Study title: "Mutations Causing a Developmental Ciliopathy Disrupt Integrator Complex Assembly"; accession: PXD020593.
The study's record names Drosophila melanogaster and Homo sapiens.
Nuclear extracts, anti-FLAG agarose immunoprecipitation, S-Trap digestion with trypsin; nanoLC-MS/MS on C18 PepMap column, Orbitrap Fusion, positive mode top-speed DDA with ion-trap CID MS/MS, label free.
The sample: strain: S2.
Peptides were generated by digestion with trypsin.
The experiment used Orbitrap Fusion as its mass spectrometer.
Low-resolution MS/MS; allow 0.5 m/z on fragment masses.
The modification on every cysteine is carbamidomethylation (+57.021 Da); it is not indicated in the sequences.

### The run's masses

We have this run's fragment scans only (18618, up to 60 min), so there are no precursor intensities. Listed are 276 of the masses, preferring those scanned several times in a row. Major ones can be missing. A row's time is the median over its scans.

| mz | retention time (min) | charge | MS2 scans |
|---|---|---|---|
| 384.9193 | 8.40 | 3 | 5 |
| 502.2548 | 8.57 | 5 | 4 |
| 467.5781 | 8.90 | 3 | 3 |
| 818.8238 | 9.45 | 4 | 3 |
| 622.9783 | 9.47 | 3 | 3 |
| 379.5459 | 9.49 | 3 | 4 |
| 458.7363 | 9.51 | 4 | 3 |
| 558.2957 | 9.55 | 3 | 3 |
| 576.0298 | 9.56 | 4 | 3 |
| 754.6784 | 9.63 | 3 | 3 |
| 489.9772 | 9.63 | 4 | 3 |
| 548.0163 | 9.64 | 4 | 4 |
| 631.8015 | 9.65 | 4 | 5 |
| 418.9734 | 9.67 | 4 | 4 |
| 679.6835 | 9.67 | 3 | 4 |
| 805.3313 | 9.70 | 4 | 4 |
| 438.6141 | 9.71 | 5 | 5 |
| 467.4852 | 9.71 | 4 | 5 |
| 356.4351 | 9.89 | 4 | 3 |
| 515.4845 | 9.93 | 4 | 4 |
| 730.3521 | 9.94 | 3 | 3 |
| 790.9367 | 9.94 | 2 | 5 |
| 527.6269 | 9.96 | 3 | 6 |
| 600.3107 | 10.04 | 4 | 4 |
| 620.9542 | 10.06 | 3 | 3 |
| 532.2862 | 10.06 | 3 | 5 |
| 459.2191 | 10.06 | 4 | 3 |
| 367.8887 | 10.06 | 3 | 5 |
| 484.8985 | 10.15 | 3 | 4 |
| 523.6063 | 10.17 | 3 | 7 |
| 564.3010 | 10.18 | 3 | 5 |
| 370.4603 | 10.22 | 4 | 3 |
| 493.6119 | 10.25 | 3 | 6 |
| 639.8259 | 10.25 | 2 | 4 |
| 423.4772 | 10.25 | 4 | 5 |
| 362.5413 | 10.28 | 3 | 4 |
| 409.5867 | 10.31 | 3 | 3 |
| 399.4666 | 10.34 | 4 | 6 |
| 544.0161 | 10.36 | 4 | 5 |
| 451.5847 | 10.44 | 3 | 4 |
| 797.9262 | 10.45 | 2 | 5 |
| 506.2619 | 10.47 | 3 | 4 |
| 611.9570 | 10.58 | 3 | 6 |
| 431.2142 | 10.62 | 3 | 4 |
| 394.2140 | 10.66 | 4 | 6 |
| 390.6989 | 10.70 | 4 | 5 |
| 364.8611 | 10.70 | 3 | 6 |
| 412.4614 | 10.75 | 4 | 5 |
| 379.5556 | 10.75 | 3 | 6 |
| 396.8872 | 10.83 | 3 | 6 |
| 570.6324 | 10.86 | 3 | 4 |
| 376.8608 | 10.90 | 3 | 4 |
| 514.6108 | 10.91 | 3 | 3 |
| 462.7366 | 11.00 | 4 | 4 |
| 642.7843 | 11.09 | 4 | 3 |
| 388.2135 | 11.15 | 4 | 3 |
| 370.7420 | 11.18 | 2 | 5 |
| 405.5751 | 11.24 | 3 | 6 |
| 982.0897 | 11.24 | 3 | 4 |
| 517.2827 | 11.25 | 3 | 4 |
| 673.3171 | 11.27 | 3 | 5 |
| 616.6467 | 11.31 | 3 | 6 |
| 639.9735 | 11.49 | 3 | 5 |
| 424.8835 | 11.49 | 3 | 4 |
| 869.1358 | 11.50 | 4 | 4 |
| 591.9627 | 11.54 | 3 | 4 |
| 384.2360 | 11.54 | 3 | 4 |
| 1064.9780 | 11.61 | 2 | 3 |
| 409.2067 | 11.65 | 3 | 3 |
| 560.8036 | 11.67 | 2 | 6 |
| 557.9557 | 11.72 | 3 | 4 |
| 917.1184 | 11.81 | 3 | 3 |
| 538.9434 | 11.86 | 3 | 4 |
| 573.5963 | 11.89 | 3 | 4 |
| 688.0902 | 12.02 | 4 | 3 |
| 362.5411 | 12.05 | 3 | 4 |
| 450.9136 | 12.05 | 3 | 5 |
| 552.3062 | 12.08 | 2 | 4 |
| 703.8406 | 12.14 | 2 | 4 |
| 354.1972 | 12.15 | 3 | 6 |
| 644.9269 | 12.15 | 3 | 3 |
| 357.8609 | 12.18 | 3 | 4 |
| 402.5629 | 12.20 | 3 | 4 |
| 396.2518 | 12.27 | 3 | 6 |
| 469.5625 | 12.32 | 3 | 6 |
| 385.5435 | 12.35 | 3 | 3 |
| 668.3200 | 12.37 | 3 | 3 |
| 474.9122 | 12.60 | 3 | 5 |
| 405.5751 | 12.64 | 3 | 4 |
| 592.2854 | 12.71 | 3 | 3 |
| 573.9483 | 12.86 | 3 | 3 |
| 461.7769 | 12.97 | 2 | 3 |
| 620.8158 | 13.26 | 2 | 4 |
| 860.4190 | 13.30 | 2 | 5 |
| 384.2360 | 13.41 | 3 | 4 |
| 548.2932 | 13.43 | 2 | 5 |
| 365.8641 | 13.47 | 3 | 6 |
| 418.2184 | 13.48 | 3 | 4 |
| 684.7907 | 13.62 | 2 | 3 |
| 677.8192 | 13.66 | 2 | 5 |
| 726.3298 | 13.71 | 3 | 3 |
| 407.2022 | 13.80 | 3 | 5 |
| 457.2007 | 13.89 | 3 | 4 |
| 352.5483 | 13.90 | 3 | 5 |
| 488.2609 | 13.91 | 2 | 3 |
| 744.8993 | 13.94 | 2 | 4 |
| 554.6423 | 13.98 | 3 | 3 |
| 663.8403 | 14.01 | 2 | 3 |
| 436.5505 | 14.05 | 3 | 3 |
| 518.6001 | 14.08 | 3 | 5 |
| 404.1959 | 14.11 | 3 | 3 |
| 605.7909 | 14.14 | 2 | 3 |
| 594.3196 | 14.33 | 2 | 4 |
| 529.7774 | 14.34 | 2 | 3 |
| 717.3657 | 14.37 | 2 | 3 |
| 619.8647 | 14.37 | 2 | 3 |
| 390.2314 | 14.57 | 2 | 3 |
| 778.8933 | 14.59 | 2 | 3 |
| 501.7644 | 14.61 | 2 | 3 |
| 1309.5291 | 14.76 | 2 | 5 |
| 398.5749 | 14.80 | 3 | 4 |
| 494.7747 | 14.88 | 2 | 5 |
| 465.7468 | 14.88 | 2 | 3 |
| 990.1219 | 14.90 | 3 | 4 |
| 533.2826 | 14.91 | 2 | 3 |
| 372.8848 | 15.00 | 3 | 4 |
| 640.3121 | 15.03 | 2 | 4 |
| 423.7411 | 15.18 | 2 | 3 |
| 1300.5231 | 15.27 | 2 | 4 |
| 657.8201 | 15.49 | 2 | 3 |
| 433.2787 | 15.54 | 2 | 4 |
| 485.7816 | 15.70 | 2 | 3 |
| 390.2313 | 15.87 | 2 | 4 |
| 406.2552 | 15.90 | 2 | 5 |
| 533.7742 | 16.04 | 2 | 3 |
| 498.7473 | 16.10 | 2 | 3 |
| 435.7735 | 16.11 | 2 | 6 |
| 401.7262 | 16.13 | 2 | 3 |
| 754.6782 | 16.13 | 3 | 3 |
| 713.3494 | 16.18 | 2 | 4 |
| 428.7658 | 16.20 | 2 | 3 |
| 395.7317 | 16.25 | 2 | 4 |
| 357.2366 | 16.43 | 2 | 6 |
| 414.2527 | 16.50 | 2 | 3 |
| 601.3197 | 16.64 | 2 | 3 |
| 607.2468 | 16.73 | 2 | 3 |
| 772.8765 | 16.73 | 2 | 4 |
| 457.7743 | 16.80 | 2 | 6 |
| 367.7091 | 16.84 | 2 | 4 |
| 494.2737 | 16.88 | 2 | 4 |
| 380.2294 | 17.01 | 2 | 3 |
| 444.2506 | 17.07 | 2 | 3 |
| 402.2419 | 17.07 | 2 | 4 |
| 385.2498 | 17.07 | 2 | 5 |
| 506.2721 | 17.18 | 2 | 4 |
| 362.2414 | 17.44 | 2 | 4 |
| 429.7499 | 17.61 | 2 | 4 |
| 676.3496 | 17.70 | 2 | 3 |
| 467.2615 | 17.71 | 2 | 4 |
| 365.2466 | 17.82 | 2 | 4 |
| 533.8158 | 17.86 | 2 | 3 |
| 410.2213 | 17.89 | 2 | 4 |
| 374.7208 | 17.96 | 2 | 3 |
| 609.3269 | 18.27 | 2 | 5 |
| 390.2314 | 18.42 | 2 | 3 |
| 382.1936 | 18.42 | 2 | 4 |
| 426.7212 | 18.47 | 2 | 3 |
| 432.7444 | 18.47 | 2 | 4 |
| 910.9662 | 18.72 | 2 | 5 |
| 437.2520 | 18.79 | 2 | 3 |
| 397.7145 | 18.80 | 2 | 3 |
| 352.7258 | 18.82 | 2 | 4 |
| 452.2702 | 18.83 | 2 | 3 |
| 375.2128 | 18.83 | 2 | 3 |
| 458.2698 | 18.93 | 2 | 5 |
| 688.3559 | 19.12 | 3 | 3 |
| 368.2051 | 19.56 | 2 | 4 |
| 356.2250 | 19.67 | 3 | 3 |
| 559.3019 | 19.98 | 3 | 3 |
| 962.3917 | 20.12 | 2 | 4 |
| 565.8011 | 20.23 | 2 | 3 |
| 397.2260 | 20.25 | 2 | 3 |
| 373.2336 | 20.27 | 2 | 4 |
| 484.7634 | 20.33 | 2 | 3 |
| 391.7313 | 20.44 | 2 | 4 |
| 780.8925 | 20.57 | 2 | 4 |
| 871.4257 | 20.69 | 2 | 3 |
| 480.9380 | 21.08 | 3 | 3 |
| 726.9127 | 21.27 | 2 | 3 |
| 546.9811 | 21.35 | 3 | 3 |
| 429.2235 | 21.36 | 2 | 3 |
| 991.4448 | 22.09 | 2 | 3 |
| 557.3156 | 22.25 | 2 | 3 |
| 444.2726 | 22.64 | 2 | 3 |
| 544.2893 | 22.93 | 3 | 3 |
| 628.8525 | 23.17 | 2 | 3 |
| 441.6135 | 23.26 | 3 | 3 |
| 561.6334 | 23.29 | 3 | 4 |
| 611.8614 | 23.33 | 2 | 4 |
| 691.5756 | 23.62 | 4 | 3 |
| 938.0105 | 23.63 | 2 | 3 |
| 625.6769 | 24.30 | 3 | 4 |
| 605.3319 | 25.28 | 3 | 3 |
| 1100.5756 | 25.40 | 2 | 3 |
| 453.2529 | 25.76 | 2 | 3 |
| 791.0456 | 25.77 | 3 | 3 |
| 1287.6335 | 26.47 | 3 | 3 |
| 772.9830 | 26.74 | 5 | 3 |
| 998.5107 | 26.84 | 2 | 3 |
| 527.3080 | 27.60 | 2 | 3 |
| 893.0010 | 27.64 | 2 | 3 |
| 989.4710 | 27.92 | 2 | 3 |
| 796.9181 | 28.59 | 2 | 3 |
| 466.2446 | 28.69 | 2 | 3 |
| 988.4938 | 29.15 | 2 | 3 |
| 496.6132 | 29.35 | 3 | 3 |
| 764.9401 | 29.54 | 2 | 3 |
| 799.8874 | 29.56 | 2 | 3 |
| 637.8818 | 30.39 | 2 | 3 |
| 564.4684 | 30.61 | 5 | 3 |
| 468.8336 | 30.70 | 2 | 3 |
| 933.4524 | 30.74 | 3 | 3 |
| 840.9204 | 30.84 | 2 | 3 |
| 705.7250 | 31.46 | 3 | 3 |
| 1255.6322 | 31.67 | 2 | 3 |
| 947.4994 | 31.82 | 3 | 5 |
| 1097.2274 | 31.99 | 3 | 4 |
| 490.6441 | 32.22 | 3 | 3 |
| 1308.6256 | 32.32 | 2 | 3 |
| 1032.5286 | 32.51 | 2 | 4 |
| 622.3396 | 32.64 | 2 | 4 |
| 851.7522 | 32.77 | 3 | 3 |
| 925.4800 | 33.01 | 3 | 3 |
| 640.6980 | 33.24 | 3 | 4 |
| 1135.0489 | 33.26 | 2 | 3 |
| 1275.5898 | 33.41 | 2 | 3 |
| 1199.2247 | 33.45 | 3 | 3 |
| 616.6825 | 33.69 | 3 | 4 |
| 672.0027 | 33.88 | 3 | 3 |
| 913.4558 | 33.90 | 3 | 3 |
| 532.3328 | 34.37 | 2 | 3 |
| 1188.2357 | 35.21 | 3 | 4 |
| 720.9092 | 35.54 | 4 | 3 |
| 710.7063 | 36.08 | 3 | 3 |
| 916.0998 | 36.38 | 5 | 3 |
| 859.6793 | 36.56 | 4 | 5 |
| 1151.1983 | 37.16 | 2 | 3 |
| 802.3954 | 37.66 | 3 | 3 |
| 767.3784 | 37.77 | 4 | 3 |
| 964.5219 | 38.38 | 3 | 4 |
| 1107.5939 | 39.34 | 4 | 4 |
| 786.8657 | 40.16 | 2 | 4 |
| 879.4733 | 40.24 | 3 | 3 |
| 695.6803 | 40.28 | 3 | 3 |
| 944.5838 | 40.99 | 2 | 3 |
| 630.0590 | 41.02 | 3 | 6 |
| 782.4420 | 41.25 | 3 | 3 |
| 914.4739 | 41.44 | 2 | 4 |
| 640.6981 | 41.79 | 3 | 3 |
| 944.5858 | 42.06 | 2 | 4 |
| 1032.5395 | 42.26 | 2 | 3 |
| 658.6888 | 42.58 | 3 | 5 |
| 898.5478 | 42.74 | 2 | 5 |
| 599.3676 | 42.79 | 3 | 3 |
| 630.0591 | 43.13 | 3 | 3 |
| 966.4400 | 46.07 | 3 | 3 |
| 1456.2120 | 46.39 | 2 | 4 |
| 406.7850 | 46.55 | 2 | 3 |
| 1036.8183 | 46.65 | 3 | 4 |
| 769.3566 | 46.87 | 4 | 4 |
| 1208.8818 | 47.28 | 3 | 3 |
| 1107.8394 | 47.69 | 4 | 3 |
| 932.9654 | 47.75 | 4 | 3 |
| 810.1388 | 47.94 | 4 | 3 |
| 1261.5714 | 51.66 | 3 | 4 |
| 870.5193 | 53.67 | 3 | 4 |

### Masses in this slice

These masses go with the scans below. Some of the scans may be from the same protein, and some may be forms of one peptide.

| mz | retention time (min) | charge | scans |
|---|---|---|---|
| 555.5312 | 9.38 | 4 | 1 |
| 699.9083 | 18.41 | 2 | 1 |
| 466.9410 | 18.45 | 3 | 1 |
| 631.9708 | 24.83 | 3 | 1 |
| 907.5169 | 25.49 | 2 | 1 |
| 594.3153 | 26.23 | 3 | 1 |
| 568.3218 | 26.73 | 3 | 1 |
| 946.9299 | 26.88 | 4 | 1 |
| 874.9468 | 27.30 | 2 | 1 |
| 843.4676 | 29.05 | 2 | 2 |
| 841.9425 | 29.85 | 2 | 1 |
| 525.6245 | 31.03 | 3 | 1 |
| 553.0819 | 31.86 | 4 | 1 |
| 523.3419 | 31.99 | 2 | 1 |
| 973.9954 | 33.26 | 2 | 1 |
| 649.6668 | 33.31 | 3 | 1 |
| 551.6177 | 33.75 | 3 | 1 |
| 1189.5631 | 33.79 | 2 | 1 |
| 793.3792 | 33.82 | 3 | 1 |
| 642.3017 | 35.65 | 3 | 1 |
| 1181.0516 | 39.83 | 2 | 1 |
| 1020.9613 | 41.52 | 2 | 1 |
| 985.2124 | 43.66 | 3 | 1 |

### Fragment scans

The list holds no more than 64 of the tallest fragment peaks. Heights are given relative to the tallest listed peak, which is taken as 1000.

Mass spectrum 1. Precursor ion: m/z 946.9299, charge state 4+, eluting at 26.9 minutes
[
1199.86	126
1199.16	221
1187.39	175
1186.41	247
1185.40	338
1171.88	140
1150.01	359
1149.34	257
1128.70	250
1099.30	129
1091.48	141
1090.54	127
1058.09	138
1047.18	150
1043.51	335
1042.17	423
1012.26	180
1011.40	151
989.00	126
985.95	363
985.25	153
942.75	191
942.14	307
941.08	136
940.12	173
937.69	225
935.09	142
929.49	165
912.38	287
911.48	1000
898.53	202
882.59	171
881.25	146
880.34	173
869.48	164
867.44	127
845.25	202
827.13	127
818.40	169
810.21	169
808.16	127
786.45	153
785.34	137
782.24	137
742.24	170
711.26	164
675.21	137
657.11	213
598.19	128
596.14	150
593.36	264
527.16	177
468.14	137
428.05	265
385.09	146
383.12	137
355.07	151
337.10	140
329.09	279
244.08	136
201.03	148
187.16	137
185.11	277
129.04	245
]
Ions assigned: none made
Candidate peptides: not identified

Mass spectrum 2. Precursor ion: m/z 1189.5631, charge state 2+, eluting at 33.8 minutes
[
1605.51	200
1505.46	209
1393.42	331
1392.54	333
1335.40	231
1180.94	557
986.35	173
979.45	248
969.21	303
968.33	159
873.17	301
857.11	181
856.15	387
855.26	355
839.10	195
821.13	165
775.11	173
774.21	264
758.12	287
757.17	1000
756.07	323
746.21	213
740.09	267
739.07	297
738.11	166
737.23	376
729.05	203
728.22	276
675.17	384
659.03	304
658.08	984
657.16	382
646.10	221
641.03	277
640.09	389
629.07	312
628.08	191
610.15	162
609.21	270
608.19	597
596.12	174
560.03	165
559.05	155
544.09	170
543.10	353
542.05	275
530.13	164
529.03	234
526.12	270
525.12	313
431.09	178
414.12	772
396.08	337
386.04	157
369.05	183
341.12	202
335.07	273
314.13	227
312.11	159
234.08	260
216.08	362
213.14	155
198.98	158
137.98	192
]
Ions assigned: b2-NH3 = 198.98 | b2 = 216.08 | y2 = 234.08 | b3-H2O = 312.11 | y3 = 335.07 | b4-NH3 = 414.12 | b4 = 431.09 | b5-H2O = 542.05 | b5-NH3 = 543.10 | b5-NH3 13C = 544.09 | b5 = 560.03 | y5 = 608.19 | y5 13C = 609.21 | b6-H2O = 657.16 | b6-NH3 = 658.08 | b6-NH3 13C = 659.03 | b6 = 675.17 | y6 = 737.23 | y6 13C = 738.11 | a7 = 746.21 | b7-NH3 = 757.17 | b7-NH3 13C = 758.12 | b7 = 774.21 | b8-H2O = 855.26 | b8 = 873.17 | b9-H2O = 968.33 | y8 = 979.45 | b9 = 986.35 | precursor-H2O^2+ = 1180.94 | y11 = 1335.40 | y12 = 1392.54 | y12 13C = 1393.42
Candidate peptides: {"QSNTEDVVLGPMQELECLTSK": "99%"}

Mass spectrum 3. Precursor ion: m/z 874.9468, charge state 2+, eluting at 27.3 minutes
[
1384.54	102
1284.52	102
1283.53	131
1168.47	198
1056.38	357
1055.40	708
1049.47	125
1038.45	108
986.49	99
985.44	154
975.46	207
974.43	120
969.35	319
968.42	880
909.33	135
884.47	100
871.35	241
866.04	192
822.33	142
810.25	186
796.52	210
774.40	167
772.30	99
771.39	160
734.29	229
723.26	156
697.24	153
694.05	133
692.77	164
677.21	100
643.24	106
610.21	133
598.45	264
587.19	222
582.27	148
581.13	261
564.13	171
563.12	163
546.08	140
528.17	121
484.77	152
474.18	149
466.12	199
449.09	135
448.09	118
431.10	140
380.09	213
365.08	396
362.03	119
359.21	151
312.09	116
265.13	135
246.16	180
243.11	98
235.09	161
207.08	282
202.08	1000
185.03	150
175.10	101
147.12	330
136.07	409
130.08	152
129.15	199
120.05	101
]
Ions assigned: immonium F = 120.05 | y1-H2O = 129.15 | immonium Y = 136.07 | y1 = 147.12 | b2-NH3 = 185.03 | b2 = 202.08 | y2 = 246.16 | y3 = 359.21 | b3 = 365.08 | b4-H2O = 448.09 | b4-NH3 = 449.09 | b4 = 466.12 | y4 = 474.18 | y8^2+ = 484.77 | y9^2+ = 528.17 | b5-H2O = 563.12 | b5-NH3 = 564.13 | b5 = 581.13 | y5 = 587.19 | b6-NH3 = 677.21 | y12^2+ = 692.77 | b6 = 694.05 | y6 = 734.29 | y13^2+ = 774.40 | precursor-H2O^2+ = 866.04 | y7 = 871.35 | y8 = 968.42 | y8 13C = 969.35 | y9-NH3 = 1038.45 | y9 = 1055.40 | y9 13C = 1056.38 | y10 = 1168.47 | y11 = 1283.53 | y11 13C = 1284.52 | y12 = 1384.54
Candidate peptides: {"SNYTDISPHFLDLVK": "99%"}

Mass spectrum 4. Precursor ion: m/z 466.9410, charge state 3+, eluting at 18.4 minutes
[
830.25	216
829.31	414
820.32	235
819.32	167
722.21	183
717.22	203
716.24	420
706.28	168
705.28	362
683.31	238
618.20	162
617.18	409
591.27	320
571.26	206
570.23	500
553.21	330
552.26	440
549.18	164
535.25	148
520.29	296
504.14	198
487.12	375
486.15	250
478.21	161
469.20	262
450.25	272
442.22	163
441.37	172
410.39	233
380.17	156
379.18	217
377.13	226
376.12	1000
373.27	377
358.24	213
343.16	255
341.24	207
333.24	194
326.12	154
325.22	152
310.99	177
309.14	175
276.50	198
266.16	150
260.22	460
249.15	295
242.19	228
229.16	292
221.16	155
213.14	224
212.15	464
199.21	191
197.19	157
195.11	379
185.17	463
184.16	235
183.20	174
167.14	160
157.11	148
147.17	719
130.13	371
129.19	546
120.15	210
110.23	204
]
Ions assigned: y5^2+ = 309.14 | b6-H2O^2+ = 333.24 | b3 = 341.24 | y3 = 376.12 | y3 13C = 377.13 | b4 = 469.20 | y4-H2O = 486.15 | y4 = 504.14 | b5-H2O = 552.26 | b5 = 570.23 | b5 13C = 571.26 | y5 = 617.18 | y5 13C = 618.20 | b6 = 683.31 | y6 = 716.24 | y6 13C = 717.22 | y7 = 829.31 | y7 13C = 830.25
Candidate peptides: {"KVLQTLVIQHGY": "99%"}

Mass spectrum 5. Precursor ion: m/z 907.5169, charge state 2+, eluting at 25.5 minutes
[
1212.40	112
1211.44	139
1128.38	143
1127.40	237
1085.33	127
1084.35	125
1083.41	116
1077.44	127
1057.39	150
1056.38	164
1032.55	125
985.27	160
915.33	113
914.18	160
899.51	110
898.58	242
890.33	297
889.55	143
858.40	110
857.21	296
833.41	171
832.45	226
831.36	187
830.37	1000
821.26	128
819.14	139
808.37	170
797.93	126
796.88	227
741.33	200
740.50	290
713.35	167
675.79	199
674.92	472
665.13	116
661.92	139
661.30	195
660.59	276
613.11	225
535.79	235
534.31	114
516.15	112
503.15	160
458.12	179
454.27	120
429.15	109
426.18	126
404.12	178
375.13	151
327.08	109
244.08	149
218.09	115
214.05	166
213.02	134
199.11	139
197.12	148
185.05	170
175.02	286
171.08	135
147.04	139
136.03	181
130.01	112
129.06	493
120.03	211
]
Ions assigned: y1-H2O = 129.06 | y1 = 147.04 | a2 = 214.05 | y2 = 218.09 | y4 = 404.12 | b4 = 454.27 | y5 = 503.15 | precursor-H2O^2+ = 898.58
Candidate peptides: {"KLLVDDVQSSLLVADAK": "90%"}

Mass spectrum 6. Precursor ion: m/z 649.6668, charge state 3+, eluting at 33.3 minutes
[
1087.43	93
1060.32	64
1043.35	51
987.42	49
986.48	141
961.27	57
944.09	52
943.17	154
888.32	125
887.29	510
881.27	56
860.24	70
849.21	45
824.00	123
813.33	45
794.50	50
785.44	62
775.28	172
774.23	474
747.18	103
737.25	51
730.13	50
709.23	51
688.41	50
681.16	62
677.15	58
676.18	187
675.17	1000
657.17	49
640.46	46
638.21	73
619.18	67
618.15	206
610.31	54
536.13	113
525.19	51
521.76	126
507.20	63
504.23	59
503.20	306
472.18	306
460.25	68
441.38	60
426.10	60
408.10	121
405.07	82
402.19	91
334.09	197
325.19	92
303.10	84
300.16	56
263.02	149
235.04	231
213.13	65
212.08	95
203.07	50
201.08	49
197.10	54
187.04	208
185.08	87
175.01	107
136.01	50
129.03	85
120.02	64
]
Ions assigned: y1 = 175.01 | a2 = 235.04 | b2 = 263.02 | y3 = 303.10 | b3 = 334.09 | y4 = 402.19 | b9-H2O^2+ = 472.18 | y5 = 503.20 | y5 13C = 504.23 | b10-H2O^2+ = 521.76 | b5 = 536.13 | y6 = 618.15 | y6 13C = 619.18 | y7 = 675.17 | y7 13C = 676.18 | b7-NH3 = 730.13 | b7 = 747.18 | y8 = 774.23 | y8 13C = 775.28 | b8 = 860.24 | b18^2+ or y9 = 887.29 | b9 = 961.27 | y10 = 986.48 | y10 13C = 987.42 | b10-NH3 = 1043.35 | b10 = 1060.32 | y11 = 1087.43
Candidate peptides: {"MMAMAPNLTVLVGDTVGAR": "99%"}

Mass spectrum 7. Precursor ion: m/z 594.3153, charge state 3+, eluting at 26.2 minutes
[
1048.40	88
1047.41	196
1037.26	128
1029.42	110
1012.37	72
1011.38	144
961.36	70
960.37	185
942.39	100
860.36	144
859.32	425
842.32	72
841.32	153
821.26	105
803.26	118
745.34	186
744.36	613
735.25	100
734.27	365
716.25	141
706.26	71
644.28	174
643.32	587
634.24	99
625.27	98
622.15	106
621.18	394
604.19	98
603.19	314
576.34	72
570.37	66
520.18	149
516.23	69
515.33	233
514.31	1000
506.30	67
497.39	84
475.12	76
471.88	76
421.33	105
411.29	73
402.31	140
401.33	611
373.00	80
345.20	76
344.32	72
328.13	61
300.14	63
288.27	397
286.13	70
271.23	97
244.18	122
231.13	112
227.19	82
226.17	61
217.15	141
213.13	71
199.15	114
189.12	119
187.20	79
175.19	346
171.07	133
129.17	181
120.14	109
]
Ions assigned: immonium F = 120.14 | y1 = 175.19 | b2-H2O = 226.17 | b2 = 244.18 | y2 = 288.27 | b3-H2O or y6^2+ = 373.00 | y3 = 401.33 | y3 13C = 402.31 | b7^2+ = 411.29 | y7-H2O^2+ = 421.33 | y8-H2O^2+ = 471.88 | y4 = 514.31 | y4 13C = 515.33 | b4 = 520.18 | b5-H2O = 603.19 | b5 = 621.18 | b5 13C = 622.15 | y5-H2O or b11-H2O^2+ = 625.27 | b11^2+ = 634.24 | y5 = 643.32 | y5 13C = 644.28 | a6 = 706.26 | b6-H2O = 716.25 | b6 = 734.27 | b6 13C = 735.25 | y6 = 744.36 | y6 13C = 745.34 | b7 = 821.26 | y7 = 859.32 | y7 13C = 860.36 | y8 = 960.37 | y8 13C = 961.36 | b9 = 1037.26 | y9 = 1047.41 | y9 13C = 1048.40
Candidate peptides: {"KDFETLSTDTELLLR": "99%"}

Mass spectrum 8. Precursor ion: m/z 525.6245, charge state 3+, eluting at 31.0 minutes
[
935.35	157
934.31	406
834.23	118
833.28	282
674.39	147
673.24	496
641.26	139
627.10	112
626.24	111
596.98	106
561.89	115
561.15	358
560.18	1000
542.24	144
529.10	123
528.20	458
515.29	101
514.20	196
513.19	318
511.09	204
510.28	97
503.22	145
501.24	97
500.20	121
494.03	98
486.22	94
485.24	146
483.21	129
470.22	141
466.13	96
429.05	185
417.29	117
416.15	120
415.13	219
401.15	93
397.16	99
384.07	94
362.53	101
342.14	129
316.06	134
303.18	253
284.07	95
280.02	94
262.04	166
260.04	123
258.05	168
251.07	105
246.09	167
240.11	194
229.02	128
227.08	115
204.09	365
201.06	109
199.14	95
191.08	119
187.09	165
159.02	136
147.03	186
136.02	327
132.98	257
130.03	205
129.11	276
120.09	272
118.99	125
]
Ions assigned: y1 = 147.03 | a2 = 159.02 | b2 = 187.09 | y2 = 204.09 | b3-NH3 = 284.07 | y3 = 303.18 | b4-H2O = 397.16 | b4 = 415.13 | y5-H2O = 485.24 | y5 = 503.22 | b5-H2O = 510.28 | b5 = 528.20 | b5 13C = 529.10 | y6-H2O = 542.24 | y6 = 560.18 | y6 13C = 561.15 | b6 = 641.26 | y7 = 673.24 | y7 13C = 674.39 | y8 = 833.28 | y8 13C = 834.23 | y9 = 934.31 | y9 13C = 935.35
Candidate peptides: {"VSNNLITCLGSLVGK": "99%"}

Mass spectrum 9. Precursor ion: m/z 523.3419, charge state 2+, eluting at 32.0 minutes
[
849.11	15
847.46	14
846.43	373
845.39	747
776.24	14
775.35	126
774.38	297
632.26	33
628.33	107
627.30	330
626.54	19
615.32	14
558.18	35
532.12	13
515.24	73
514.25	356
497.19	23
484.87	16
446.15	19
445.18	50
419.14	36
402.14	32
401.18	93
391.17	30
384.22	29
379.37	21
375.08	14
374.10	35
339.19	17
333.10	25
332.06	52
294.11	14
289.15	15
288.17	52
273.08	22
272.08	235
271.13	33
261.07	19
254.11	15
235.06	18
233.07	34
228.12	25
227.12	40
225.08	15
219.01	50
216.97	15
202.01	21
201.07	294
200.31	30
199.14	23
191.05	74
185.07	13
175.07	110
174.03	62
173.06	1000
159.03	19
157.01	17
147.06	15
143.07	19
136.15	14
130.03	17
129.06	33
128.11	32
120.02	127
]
Ions assigned: immonium F = 120.02 | a2 = 173.06 | y1 = 175.07 | b2 = 201.07 | y2-NH3 = 271.13 | b3 = 272.08 | y2 = 288.17 | y3-NH3 = 384.22 | a4 = 391.17 | y3 = 401.18 | y3 13C = 402.14 | b4 = 419.14 | y4-NH3 = 497.19 | y5 = 627.30 | y5 13C = 628.33 | y6 = 774.38 | y6 13C = 775.35 | y7 = 845.39 | y7 13C = 846.43
Candidate peptides: {"SIAFIILIR": "99%"}

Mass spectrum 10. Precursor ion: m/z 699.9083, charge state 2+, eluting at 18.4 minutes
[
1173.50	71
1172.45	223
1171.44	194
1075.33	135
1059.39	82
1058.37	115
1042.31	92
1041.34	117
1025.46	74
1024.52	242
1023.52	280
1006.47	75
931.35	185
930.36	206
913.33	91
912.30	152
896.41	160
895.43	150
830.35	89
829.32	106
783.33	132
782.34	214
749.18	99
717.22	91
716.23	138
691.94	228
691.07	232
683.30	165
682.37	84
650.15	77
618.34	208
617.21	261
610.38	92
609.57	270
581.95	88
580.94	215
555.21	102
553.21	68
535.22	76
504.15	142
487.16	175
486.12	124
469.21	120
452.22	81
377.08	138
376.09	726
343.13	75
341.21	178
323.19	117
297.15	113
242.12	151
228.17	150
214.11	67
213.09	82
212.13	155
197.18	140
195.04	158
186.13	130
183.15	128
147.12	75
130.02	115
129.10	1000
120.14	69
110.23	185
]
Same neutral mass as scan 4, in a different charge state and at about the same time. Shared peaks include that scan's b3, b4, b6, y3, y4, y5, y6 and y7.
Ions assigned: b2 = 228.17 | b3-H2O = 323.19 | b3 = 341.21 | y3 = 376.09 | y3 13C = 377.08 | b4-NH3 = 452.22 | b4 = 469.21 | y4-H2O = 486.12 | y4 = 504.15 | b5-NH3 = 553.21 | b10^2+ = 580.94 | y5 = 617.21 | b6 = 683.30 | precursor-H2O^2+ = 691.07 | y6 = 716.23 | b7 = 782.34 | b7 13C = 783.33 | y7 = 829.32 | b8 = 895.43 | y8 = 930.36 | b9-NH3 = 1006.47 | b9 = 1023.52 | y9 = 1058.37 | y9 13C = 1059.39 | y10 = 1171.44
Candidate peptides: {"KVLQTLVIQHGY": "99%"}

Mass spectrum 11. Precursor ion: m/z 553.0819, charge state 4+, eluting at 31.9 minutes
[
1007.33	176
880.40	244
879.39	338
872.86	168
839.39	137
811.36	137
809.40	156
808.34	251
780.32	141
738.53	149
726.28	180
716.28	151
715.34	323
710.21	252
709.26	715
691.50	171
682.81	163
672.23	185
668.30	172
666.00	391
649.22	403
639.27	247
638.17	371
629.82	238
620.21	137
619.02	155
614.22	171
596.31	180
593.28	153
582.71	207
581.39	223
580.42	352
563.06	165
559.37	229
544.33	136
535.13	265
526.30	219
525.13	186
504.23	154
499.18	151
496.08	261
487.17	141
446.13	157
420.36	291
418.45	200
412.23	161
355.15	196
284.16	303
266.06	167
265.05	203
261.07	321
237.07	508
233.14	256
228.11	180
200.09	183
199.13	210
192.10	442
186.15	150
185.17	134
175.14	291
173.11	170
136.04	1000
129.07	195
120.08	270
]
Ions assigned: immonium Y = 136.04 | a2 = 237.07 | b2 = 265.05 | y2 = 284.16 | y6^2+ = 355.15 | y3 = 412.23 | b8^2+ = 446.13 | y9^2+ or b5-H2O = 504.23 | y4 = 525.13 | y5 = 638.17 | y18^3+ = 649.22 | b12^2+ = 666.00 | y6 = 709.26 | y6 13C = 710.21 | y14^2+ = 780.32 | y7 = 808.34 | y7 13C = 809.40 | y16^2+ = 872.86 | y8 = 879.39 | y8 13C = 880.40 | y9 = 1007.33
Candidate peptides: {"YTSLGKLQVLVQAVALLQHK": "99%"}

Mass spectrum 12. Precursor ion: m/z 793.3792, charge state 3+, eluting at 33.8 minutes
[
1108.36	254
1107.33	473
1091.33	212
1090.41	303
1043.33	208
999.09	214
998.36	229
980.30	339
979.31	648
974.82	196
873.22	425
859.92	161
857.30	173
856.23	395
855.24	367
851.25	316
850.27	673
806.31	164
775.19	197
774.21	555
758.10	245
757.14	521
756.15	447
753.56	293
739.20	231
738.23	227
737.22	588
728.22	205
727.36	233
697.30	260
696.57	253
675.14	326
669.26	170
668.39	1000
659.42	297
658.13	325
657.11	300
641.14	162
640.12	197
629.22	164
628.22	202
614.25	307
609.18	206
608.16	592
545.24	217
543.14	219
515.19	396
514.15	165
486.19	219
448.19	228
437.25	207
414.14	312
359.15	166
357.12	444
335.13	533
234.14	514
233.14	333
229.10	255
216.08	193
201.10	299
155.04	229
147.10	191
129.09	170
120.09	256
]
The same neutral mass as scan 2, in a different charge state and at about the same time. The peaks in common include that scan's b6, b7, b8, y2, y3, y5, y6 and y8.
Ions assigned: y1 = 147.10 | y2 = 234.14 | y3 = 335.13 | b8^2+ = 437.25 | y4 = 448.19 | b5-NH3 = 543.14 | y5 = 608.16 | y5 13C = 609.18 | b6-H2O = 657.11 | b6-NH3 = 658.13 | y11^2+ = 668.39 | b6 = 675.14 | y12^2+ = 696.57 | y6 = 737.22 | y6 13C = 738.23 | y13^2+ = 753.56 | b7-NH3 = 757.14 | b7-NH3 13C = 758.10 | b7 = 774.21 | b7 13C = 775.19 | y7 = 850.27 | y7 13C = 851.25 | b8-H2O = 855.24 | b8-NH3 = 856.23 | b8-NH3 13C = 857.30 | b8 = 873.22 | y17^2+ = 974.82 | y8 = 979.31 | y8 13C = 980.30 | b10 = 1043.33 | y9 = 1107.33 | y9 13C = 1108.36
Candidate peptides: {"QSNTEDVVLGPMQELECLTSK": "99%"}

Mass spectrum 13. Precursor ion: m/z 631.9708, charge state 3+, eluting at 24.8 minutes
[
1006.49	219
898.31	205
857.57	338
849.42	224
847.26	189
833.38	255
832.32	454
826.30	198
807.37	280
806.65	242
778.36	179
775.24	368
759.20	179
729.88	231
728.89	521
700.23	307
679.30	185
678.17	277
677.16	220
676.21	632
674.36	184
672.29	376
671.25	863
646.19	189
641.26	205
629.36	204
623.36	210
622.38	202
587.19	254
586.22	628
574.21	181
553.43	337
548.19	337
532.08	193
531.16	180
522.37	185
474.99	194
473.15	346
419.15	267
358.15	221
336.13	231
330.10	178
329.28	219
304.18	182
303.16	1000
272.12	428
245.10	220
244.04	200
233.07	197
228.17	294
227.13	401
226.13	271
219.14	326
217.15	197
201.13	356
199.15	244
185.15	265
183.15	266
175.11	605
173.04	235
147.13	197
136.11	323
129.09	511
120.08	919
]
Ions assigned: a2 = 173.04 | y1 = 175.11 | b2 = 201.13 | a3 = 272.12 | y3 = 419.15 | y4-NH3 = 531.16 | b9^2+ = 532.08 | y4 = 548.19 | y5 = 676.21 | y5 13C = 677.16 | y6 = 775.24 | y7 = 832.32 | y7 13C = 833.38 | b7 or y14^2+ = 847.26
Candidate peptides: {"LSVQCVCNTGVQELMR": "99%"}

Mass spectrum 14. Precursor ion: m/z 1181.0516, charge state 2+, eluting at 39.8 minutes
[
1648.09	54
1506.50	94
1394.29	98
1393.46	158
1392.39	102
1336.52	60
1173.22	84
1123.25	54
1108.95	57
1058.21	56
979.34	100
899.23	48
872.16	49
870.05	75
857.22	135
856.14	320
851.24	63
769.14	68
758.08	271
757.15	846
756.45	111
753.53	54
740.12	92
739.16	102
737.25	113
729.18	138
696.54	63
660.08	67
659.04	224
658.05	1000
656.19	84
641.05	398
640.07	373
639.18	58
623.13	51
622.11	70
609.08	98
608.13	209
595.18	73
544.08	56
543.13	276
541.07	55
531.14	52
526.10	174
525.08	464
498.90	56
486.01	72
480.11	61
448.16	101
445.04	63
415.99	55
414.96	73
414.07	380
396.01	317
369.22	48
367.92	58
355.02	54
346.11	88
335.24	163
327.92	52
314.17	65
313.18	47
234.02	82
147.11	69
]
Compared with scan 2, this peptide measures about 17.02 Da lighter. Shared peaks include scan 2's y2, y3, y5, y6, y8 and y12. Shifted by that mass: scan 2's b4 to 414.07, b5 to 543.13, b6 to 658.05, b7 to 757.15, b8 to 856.14.
Ions assigned: y1 = 147.11 | y2 = 234.02 | b3 = 313.18 | y3 = 335.24 | b4-H2O = 396.01 | b4 = 414.07 | b4 13C = 414.96 | y4 = 448.16 | b5-H2O = 525.08 | b5 = 543.13 | b5 13C = 544.08 | y5 = 608.13 | y5 13C = 609.08 | b6-H2O = 640.07 | b6-NH3 = 641.05 | b6 = 658.05 | b6 13C = 659.04 | a7 = 729.18 | y6 = 737.25 | b7-H2O = 739.16 | y13^2+ = 753.53 | b7 = 757.15 | b7 13C = 758.08 | b8 = 856.14 | b8 13C = 857.22 | y8 = 979.34 | b11 = 1123.25 | y12 = 1392.39
Candidate peptides: {"[-17.0265]-QSNTEDVVLGPMQELECLTSK": "99%"}

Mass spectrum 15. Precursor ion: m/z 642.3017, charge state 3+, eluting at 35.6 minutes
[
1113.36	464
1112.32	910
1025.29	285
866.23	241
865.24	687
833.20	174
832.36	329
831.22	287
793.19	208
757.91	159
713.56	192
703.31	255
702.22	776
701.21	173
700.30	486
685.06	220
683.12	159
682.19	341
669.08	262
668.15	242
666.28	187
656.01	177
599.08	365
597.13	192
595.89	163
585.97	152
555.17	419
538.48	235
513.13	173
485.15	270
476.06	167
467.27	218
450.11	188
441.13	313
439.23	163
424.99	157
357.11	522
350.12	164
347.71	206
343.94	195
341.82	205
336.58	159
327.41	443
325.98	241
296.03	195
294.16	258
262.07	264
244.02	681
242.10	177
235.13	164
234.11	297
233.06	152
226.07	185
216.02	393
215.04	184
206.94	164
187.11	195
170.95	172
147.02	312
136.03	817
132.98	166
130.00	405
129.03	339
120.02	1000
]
Ions assigned: immonium F = 120.02 | y1-H2O = 129.03 | y1-NH3 = 130.00 | immonium Y = 136.03 | y1 = 147.02 | a2 = 216.02 | b2-H2O = 226.07 | b2 = 244.02 | y2 = 294.16 | b3 = 357.11 | y3 = 441.13 | b4 = 485.15 | y7^2+ = 513.13 | y4 = 555.17 | b5 = 599.08 | b6-H2O = 682.19 | b6-H2O 13C = 683.12 | b6 = 700.30 | b6 13C = 701.21 | y5 = 702.22 | y5 13C = 703.31 | y6 = 865.24 | y6 13C = 866.23 | y7 = 1025.29 | y8 = 1112.32 | y8 13C = 1113.36
Candidate peptides: {"NEIQNTLSCYFNFFK": "99%"}

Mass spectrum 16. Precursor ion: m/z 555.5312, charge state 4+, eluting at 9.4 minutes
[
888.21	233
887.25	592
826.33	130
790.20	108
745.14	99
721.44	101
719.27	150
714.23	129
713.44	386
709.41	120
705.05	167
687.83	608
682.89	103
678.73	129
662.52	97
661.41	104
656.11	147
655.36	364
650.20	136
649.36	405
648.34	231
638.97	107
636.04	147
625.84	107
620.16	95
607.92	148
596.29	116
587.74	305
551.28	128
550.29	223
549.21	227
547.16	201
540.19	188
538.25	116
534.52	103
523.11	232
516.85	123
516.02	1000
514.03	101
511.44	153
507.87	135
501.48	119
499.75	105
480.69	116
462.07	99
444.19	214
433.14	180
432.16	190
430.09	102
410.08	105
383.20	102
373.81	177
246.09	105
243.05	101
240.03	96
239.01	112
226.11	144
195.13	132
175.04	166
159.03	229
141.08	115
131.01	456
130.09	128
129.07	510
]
Ions assigned: a2 = 131.01 | b2 = 159.03 | y1 = 175.04 | y2 = 246.09 | y4 = 432.16 | a6 = 540.19 | y5 = 547.16 | y13^2+ = 649.36 | y19^3+ = 655.36 | y20^3+ = 687.83 | y7 = 719.27 | y8 = 790.20 | y16^2+ = 826.33 | y9 = 887.25 | y9 13C = 888.21
Candidate peptides: {"SAPPSQPKEPANKPAATN[+0.9840]GEAR": "95%"}

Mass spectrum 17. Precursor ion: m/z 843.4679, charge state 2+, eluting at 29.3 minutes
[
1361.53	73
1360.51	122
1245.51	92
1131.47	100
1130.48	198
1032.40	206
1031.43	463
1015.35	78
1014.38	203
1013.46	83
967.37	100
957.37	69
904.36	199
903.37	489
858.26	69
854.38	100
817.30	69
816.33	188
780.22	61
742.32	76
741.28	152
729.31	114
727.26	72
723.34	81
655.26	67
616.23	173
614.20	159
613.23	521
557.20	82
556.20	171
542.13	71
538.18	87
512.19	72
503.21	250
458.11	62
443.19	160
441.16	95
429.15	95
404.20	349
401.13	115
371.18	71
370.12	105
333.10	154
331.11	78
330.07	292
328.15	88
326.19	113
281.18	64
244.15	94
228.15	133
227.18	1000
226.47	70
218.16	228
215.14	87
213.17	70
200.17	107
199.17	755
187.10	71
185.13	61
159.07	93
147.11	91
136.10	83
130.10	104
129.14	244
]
Relative to scan 5, this peptide measures about 128.10 Da lighter. Shared peaks include that scan's y1, y2, y4 and y5. Moved by the same mass: scan 5's b4 to 326.19 (b3 here).
Ions assigned: y1 = 147.11 | a2 = 199.17 | y2 = 218.16 | b2 = 227.18 | b3 = 326.19 | y3 = 333.10 | y4 = 404.20 | b4 = 441.16 | y9-H2O^2+ = 443.19 | y5 = 503.21 | b5-H2O = 538.18 | b5 = 556.20 | b5 13C = 557.20 | y6 = 616.23 | b6 = 655.26 | y7 = 729.31 | y8 = 816.33 | y8 13C = 817.30 | y9 = 903.37 | y9 13C = 904.36 | b9 = 957.37 | y10-H2O = 1013.46 | y10-NH3 = 1014.38 | y10-NH3 13C = 1015.35 | y10 = 1031.43 | y10 13C = 1032.40 | y11 = 1130.48 | y11 13C = 1131.47 | y12 = 1245.51 | y13 = 1360.51 | y13 13C = 1361.53
Candidate peptides: {"LLVDDVQSSLLVADAK": "99%"}

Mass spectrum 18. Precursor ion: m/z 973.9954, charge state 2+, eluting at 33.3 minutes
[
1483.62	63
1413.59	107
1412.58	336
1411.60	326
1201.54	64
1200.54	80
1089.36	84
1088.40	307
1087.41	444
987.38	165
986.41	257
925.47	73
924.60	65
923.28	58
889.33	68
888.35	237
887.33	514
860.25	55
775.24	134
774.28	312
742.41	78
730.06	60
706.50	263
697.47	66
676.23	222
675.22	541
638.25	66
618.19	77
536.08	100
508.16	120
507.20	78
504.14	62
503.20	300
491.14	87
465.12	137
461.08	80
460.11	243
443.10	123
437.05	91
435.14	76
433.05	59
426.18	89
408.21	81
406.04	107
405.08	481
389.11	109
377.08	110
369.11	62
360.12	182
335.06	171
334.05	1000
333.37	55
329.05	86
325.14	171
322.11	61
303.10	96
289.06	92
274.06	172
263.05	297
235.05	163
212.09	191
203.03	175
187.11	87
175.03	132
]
The same neutral mass as scan 6, in a different charge state and at about the same time. The peaks in common include that scan's y1, y3, y5, y6, y7, y8, y10 and y11.
Ions assigned: y1 = 175.03 | a2 = 235.05 | b2 = 263.05 | y3 = 303.10 | b3 = 334.05 | y9-H2O^2+ = 435.14 | a4 = 437.05 | b4 = 465.12 | y5 = 503.20 | y5 13C = 504.14 | a5 = 508.16 | b5 = 536.08 | y6 = 618.19 | y7 = 675.22 | y7 13C = 676.23 | y14-H2O^2+ = 697.47 | y14^2+ = 706.50 | b7-NH3 = 730.06 | y8 = 774.28 | y8 13C = 775.24 | b8 = 860.25 | y9 = 887.33 | y9 13C = 888.35 | y10 = 986.41 | y10 13C = 987.38 | y11 = 1087.41 | y11 13C = 1088.40 | y12 = 1200.54 | y12 13C = 1201.54 | y14 = 1411.60 | y14 13C = 1412.58
Candidate peptides: {"MMAMAPNLTVLVGDTVGAR": "99%"}

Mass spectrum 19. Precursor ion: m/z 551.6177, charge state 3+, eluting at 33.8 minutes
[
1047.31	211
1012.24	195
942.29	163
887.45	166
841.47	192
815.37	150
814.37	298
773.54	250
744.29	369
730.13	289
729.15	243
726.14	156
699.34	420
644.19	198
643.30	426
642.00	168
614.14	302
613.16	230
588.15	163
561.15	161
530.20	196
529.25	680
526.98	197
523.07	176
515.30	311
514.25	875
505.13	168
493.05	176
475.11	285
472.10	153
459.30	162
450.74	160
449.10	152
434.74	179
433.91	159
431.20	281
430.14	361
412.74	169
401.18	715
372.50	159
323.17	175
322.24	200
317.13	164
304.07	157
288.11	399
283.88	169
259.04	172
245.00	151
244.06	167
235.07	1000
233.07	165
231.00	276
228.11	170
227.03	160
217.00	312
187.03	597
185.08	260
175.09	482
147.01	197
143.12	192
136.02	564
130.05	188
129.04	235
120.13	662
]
Compared with scan 7, the neutral mass is about 128.09 Da lighter. Recurring here: scan 7's y1, y2, y3, y4, y5 and y6. Moved by the same mass: scan 7's b5 to 493.05 (b4 here).
Ions assigned: immonium F = 120.13 | y1 = 175.09 | a2 = 235.07 | y2 = 288.11 | y5^2+ = 322.24 | y3 = 401.18 | y7^2+ = 430.14 | b4-H2O = 475.11 | b4 = 493.05 | y4 = 514.25 | y4 13C = 515.30 | b10-H2O^2+ = 561.15 | b5-H2O = 588.15 | y5 = 643.30 | y5 13C = 644.19 | y6 = 744.29
Candidate peptides: {"DFETLSTDTELLLR": "98%"}

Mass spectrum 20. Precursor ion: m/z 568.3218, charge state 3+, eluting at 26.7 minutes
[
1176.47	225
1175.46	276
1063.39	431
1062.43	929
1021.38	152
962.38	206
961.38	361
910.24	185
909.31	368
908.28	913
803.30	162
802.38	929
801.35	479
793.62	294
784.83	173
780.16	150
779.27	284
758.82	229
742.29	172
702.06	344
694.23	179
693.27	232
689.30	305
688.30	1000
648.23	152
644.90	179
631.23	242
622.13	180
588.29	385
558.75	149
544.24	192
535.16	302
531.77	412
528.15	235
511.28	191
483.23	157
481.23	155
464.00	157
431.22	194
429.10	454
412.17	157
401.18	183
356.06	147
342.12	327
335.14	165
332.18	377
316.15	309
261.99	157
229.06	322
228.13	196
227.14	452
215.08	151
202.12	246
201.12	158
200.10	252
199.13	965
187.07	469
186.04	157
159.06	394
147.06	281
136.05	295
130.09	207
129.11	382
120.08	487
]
Compared with scan 8, this peptide measures about 128.09 Da heavier. Shared peaks include that scan's b2, b5 and y1. Shifted by that mass: that scan's y2 to 332.18 (y3 here), y3 to 431.22 (y4 here), y5 to 631.23 (y6 here), y6 to 688.30 (y7 here), y7 to 801.35 (y8 here).
Ions assigned: y1 = 147.06 | a2 = 159.06 | b2 = 187.07 | y6^2+ = 316.15 | y3 = 332.18 | y8^2+ = 401.18 | y4 = 431.22 | y9^2+ = 481.23 | b5 = 528.15 | y10^2+ = 531.77 | y15^3+ = 535.16 | y5 = 544.24 | y11^2+ = 588.29 | y6 = 631.23 | y12^2+ = 644.90 | y7 = 688.30 | y7 13C = 689.30 | y13^2+ = 702.06 | b7 = 742.29 | y14^2+ = 758.82 | b15^2+ = 779.27 | y8 = 801.35 | y15^2+ = 802.38 | y9 = 961.38 | y9 13C = 962.38 | y10 = 1062.43 | y10 13C = 1063.39 | y11 = 1175.46 | y11 13C = 1176.47
Candidate peptides: {"VSNNLITCLGSLVGKK": "99%"}

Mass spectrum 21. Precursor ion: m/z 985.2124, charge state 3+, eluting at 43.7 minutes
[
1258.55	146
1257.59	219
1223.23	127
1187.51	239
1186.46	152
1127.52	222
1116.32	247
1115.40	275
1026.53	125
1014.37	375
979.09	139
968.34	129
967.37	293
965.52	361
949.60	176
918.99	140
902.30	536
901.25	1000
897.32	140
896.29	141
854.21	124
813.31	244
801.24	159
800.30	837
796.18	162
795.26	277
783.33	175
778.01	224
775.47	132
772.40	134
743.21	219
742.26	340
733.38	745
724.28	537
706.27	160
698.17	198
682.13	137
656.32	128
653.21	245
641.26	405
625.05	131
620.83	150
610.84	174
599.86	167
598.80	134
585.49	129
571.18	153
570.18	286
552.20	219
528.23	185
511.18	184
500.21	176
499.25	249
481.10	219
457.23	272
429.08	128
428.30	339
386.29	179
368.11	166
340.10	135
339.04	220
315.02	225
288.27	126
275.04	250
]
Ions assigned: y3 = 275.04 | b4-H2O = 339.04 | b5 = 428.30 | b6-H2O = 481.10 | b6 = 499.25 | b7-H2O = 552.20 | b7 = 570.18 | b8 = 641.26 | b9-H2O = 724.28 | b18-H2O^2+ = 733.38 | b9 or b18^2+ = 742.26 | b19^2+ = 778.01 | y8-NH3 = 783.33 | b10-H2O = 795.26 | b10-H2O 13C = 796.18 | y8 = 800.30 | y8 13C = 801.24 | b10 or b20^2+ = 813.31 | y9 = 901.25 | y9 13C = 902.30 | b12-H2O = 967.37 | b12-H2O 13C = 968.34 | precursor-H2O^3+ = 979.09 | y10 = 1014.37 | y11 = 1115.40 | y11 13C = 1116.32 | y12 = 1186.46 | y13 = 1257.59 | y13 13C = 1258.55
Candidate peptides: {"IATAAAAATATAIAAATAAAAAATLTPVESIAGK": "90%"}

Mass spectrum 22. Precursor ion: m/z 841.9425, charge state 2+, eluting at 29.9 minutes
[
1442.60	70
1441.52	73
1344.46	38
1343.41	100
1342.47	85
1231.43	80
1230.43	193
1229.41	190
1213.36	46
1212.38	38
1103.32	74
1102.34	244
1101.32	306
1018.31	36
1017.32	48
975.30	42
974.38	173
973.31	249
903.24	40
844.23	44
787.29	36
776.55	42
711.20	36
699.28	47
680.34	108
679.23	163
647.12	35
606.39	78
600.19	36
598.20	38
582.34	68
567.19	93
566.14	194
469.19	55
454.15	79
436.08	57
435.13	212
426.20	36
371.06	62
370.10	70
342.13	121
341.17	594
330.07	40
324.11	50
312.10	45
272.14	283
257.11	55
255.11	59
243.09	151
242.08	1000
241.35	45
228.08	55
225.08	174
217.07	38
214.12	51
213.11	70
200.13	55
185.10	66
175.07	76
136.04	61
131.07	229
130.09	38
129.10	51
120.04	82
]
Ions assigned: immonium Y = 136.04 | y1 = 175.07 | b2-NH3 = 225.08 | b2 = 242.08 | y2-NH3 = 255.11 | y2 = 272.14 | b3-NH3 = 324.11 | b3 = 341.17 | a4 = 426.20 | y3 = 435.13 | b4 = 454.15 | y4 = 566.14 | y4 13C = 567.19 | b5 = 582.34 | y5 = 679.23 | y7 = 973.31 | y7 13C = 974.38 | y8 = 1101.32 | y8 13C = 1102.34 | y9-NH3 = 1212.38 | y9 = 1229.41 | b10-H2O = 1230.43 | y10 = 1342.47 | y11 = 1441.52 | y11 13C = 1442.60
Candidate peptides: {"LQVLQQMYIMYPR": "99%"}

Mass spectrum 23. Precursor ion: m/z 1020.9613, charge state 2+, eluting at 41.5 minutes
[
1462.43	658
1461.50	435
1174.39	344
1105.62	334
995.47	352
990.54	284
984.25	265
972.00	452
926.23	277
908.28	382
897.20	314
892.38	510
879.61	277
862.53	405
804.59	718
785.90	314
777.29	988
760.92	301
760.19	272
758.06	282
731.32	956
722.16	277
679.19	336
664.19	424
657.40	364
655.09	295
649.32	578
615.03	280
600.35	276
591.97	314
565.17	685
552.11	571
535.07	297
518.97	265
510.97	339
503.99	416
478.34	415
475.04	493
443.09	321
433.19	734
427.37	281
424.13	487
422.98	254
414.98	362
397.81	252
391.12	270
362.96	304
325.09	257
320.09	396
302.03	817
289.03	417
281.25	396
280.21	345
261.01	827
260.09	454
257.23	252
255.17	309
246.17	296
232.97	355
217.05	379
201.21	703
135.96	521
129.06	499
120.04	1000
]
Ions assigned: immonium F = 120.04 | y1-H2O = 129.06 | a2 = 232.97 | y2 = 260.09 | b2 = 261.01 | y3 = 391.12 | b4-H2O = 414.98 | b4 = 433.19 | y4 = 478.34 | y5 = 565.17 | y6 = 664.19 | y13-H2O^2+ = 722.16 | y13^2+ = 731.32 | y7-NH3 = 760.19 | y7 = 777.29 | y15^2+ = 862.53 | y8 = 892.38 | y13 = 1461.50
Candidate peptides: {"MEGDFPDDLEDIVSSMIK": "99%"}

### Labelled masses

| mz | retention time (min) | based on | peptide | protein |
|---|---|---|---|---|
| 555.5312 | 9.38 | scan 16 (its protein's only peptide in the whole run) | SAPPSQPKEPANKPAATN[+0.9840]GEAR | GEO05313p1 (Q9VI56) (rests on one peptide) |
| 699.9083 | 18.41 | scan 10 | KVLQTLVIQHGY | IntS1 |
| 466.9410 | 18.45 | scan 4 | KVLQTLVIQHGY | IntS1 |
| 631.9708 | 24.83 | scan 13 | LSVQCVCNTGVQELMR | nop5 |
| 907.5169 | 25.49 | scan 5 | KLLVDDVQSSLLVADAK | nop5 |
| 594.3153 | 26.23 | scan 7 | KDFETLSTDTELLLR | IntS1 |
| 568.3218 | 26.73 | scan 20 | VSNNLITCLGSLVGKK | IntS1 |
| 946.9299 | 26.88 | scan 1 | unknown | - |
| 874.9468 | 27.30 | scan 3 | SNYTDISPHFLDLVK | IntS1 |
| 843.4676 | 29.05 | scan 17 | LLVDDVQSSLLVADAK | nop5 |
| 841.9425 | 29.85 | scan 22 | LQVLQQMYIMYPR | IntS1 |
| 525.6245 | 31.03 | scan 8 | VSNNLITCLGSLVGK | IntS1 |
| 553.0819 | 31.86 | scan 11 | YTSLGKLQVLVQAVALLQHK | IntS1 |
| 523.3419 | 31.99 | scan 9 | SIAFIILIR | IntS1 |
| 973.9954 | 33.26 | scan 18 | MMAMAPNLTVLVGDTVGAR | nop5 |
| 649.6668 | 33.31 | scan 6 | MMAMAPNLTVLVGDTVGAR | nop5 |
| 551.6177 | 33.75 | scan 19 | DFETLSTDTELLLR | IntS1 |
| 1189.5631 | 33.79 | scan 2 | QSNTEDVVLGPMQELECLTSK | IntS1 |
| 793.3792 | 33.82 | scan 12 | QSNTEDVVLGPMQELECLTSK | IntS1 |
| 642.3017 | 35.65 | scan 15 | NEIQNTLSCYFNFFK | IntS1 |
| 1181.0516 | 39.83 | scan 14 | [-17.0265]-QSNTEDVVLGPMQELECLTSK | IntS1 |
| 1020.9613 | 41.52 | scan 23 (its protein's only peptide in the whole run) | MEGDFPDDLEDIVSSMIK | Ncoa6 (rests on one peptide) |
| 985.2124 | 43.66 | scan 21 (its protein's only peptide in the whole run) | IATAAAAATATAIAAATAAAAAATLTPVESIAGK | LD12755p (Q9VFH4) (rests on one peptide) |

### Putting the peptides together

- Scans 2, 3, 4, 7, 8, 9, 10, 11, 12, 14, 15, 19, 20 and 22: 11 peptides of Integrator complex subunit 1 (IntS1, Q9W1C5). These scans cover residues 1621-1633, 1660-1689, 1751-1765, 1813-1832, 1898-1912, 1916-1936, 1961-1969 and 2042-2053 of its 2053 residues.
- Scans 5, 6, 13, 17 and 18: 4 peptides of Nucleolar protein 58 (nop5, Q9VM69). These scans cover residues 78-94, 103-118 and 280-298 of its 511 residues.